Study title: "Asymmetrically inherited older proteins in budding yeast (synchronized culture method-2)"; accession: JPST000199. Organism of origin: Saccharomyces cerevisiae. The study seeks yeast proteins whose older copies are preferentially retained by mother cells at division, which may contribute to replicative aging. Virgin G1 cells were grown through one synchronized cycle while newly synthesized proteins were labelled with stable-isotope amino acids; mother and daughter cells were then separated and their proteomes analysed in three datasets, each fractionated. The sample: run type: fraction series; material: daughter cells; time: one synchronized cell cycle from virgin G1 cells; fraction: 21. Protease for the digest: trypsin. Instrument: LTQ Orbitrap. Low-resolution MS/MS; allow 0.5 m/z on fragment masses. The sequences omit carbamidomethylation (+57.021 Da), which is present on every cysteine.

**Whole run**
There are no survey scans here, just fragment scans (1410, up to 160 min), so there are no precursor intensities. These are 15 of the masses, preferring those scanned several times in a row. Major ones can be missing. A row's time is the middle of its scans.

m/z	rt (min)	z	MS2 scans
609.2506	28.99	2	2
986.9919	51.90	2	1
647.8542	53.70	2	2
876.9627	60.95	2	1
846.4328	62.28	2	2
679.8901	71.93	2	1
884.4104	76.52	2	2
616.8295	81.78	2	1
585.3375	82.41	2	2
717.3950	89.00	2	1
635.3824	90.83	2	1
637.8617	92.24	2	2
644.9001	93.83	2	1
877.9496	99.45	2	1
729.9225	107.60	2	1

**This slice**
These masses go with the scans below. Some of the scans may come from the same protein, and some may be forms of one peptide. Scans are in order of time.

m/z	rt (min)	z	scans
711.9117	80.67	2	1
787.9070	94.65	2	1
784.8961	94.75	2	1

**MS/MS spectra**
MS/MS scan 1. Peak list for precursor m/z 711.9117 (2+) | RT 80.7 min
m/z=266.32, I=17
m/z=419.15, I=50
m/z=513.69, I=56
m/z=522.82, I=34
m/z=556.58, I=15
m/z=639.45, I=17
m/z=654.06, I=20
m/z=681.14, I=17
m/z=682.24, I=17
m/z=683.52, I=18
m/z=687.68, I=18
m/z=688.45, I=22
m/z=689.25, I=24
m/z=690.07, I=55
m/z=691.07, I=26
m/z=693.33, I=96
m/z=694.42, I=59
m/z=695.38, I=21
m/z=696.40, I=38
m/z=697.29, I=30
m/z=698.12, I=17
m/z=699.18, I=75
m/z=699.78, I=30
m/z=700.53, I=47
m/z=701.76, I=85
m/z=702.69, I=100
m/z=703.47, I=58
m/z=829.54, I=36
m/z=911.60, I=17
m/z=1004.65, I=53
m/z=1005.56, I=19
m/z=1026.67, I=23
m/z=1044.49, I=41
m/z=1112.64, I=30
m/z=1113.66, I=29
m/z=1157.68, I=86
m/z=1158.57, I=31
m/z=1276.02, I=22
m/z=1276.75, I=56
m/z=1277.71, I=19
Ions assigned: 266.32: y2 +LK[Label:13C(6)]; 1113.66: y9; 829.54: b6; 1044.49: b8 +NT; 522.82: b8^2; 1157.68: b9 +I; 683.52: b5-H2O; 1026.67: b8-H2O; 702.69: parent-H2O^2; 1158.57: b9 iso1
Rank 1: R[Label:13C(6)]FDYLQNTILK[Label:13C(6)]
How sure: 95%
From: Protein MLP1 (MLP1, Q02455)

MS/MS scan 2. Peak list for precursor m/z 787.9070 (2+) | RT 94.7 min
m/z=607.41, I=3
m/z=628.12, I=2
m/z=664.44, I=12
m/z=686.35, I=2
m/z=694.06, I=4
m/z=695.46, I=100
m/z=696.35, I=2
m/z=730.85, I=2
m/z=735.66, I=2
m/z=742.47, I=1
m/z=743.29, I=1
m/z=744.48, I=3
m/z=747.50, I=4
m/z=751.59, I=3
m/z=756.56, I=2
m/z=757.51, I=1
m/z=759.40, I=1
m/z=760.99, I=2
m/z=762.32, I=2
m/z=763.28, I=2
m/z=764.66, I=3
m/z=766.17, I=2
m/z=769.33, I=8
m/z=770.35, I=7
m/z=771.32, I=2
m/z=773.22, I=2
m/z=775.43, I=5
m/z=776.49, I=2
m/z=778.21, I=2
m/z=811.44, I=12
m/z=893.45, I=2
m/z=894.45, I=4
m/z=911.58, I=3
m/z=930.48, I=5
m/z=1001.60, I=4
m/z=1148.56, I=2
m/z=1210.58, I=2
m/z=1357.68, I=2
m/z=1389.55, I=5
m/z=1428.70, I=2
Ions assigned: 930.48: y9; 1148.56: y11 +FA; 1389.55: y14 +PGS; 695.46: y14^2; 730.85: y15^2 +A
Rank 1: NAPGSFALFGGNAFAK[Label:13C(6)]
How sure: 65%
From: Mitochondrial GTP/GDP carrier protein 1 (GGC1, P38988), if the peptide is right

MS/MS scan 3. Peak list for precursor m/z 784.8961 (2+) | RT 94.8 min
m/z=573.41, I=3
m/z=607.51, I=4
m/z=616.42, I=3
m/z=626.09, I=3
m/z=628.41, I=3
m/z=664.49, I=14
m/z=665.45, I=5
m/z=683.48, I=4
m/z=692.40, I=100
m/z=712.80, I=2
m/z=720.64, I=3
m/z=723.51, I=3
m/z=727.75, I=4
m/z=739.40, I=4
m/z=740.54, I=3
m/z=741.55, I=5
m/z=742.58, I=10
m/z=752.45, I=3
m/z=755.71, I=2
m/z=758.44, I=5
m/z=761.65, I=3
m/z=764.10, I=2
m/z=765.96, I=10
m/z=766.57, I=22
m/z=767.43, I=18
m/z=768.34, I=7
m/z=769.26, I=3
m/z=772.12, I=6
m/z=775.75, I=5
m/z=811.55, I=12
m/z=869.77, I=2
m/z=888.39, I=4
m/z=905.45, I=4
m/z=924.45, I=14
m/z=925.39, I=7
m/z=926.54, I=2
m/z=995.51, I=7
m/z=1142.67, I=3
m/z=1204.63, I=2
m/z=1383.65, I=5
Ions assigned: 607.51: y6; 664.49: y7 +G; 811.55: y8 +F; 924.45: y9 +L; 995.51: y10 +A; 1142.67: y11 +F; 1383.65: y14 +PGS; 692.40: y14^2; 758.44: b8; 905.45: b9 +F; 1204.63: b13; 628.41: b7-NH3; 888.39: b9-NH3; 665.45: y7 iso1; 925.39: y9 iso1
Rank 1: NAPGSFALFGGNAFAK
How sure: 99%
From: Mitochondrial GTP/GDP carrier protein 1 (GGC1, P38988)

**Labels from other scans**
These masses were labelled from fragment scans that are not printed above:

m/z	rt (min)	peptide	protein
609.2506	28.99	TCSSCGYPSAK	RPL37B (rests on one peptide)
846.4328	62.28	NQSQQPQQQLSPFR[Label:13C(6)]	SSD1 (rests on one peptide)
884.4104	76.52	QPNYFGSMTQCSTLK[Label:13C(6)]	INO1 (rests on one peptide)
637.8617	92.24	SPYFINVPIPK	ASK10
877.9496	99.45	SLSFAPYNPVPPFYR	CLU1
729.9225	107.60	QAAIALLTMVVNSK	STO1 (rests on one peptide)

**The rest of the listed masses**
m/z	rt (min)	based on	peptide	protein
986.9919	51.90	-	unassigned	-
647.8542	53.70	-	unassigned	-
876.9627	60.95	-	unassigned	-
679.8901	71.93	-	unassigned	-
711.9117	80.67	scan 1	R[Label:13C(6)]FDYLQNTILK[Label:13C(6)]	MLP1
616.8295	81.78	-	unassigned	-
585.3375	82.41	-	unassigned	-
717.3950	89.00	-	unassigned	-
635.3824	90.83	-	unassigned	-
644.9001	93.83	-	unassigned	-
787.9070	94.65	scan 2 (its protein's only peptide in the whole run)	NAPGSFALFGGNAFAK[Label:13C(6)] (uncertain)	GGC1, if the peptide is right (rests on one peptide)
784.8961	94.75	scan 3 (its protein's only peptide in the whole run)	NAPGSFALFGGNAFAK	GGC1 (rests on one peptide)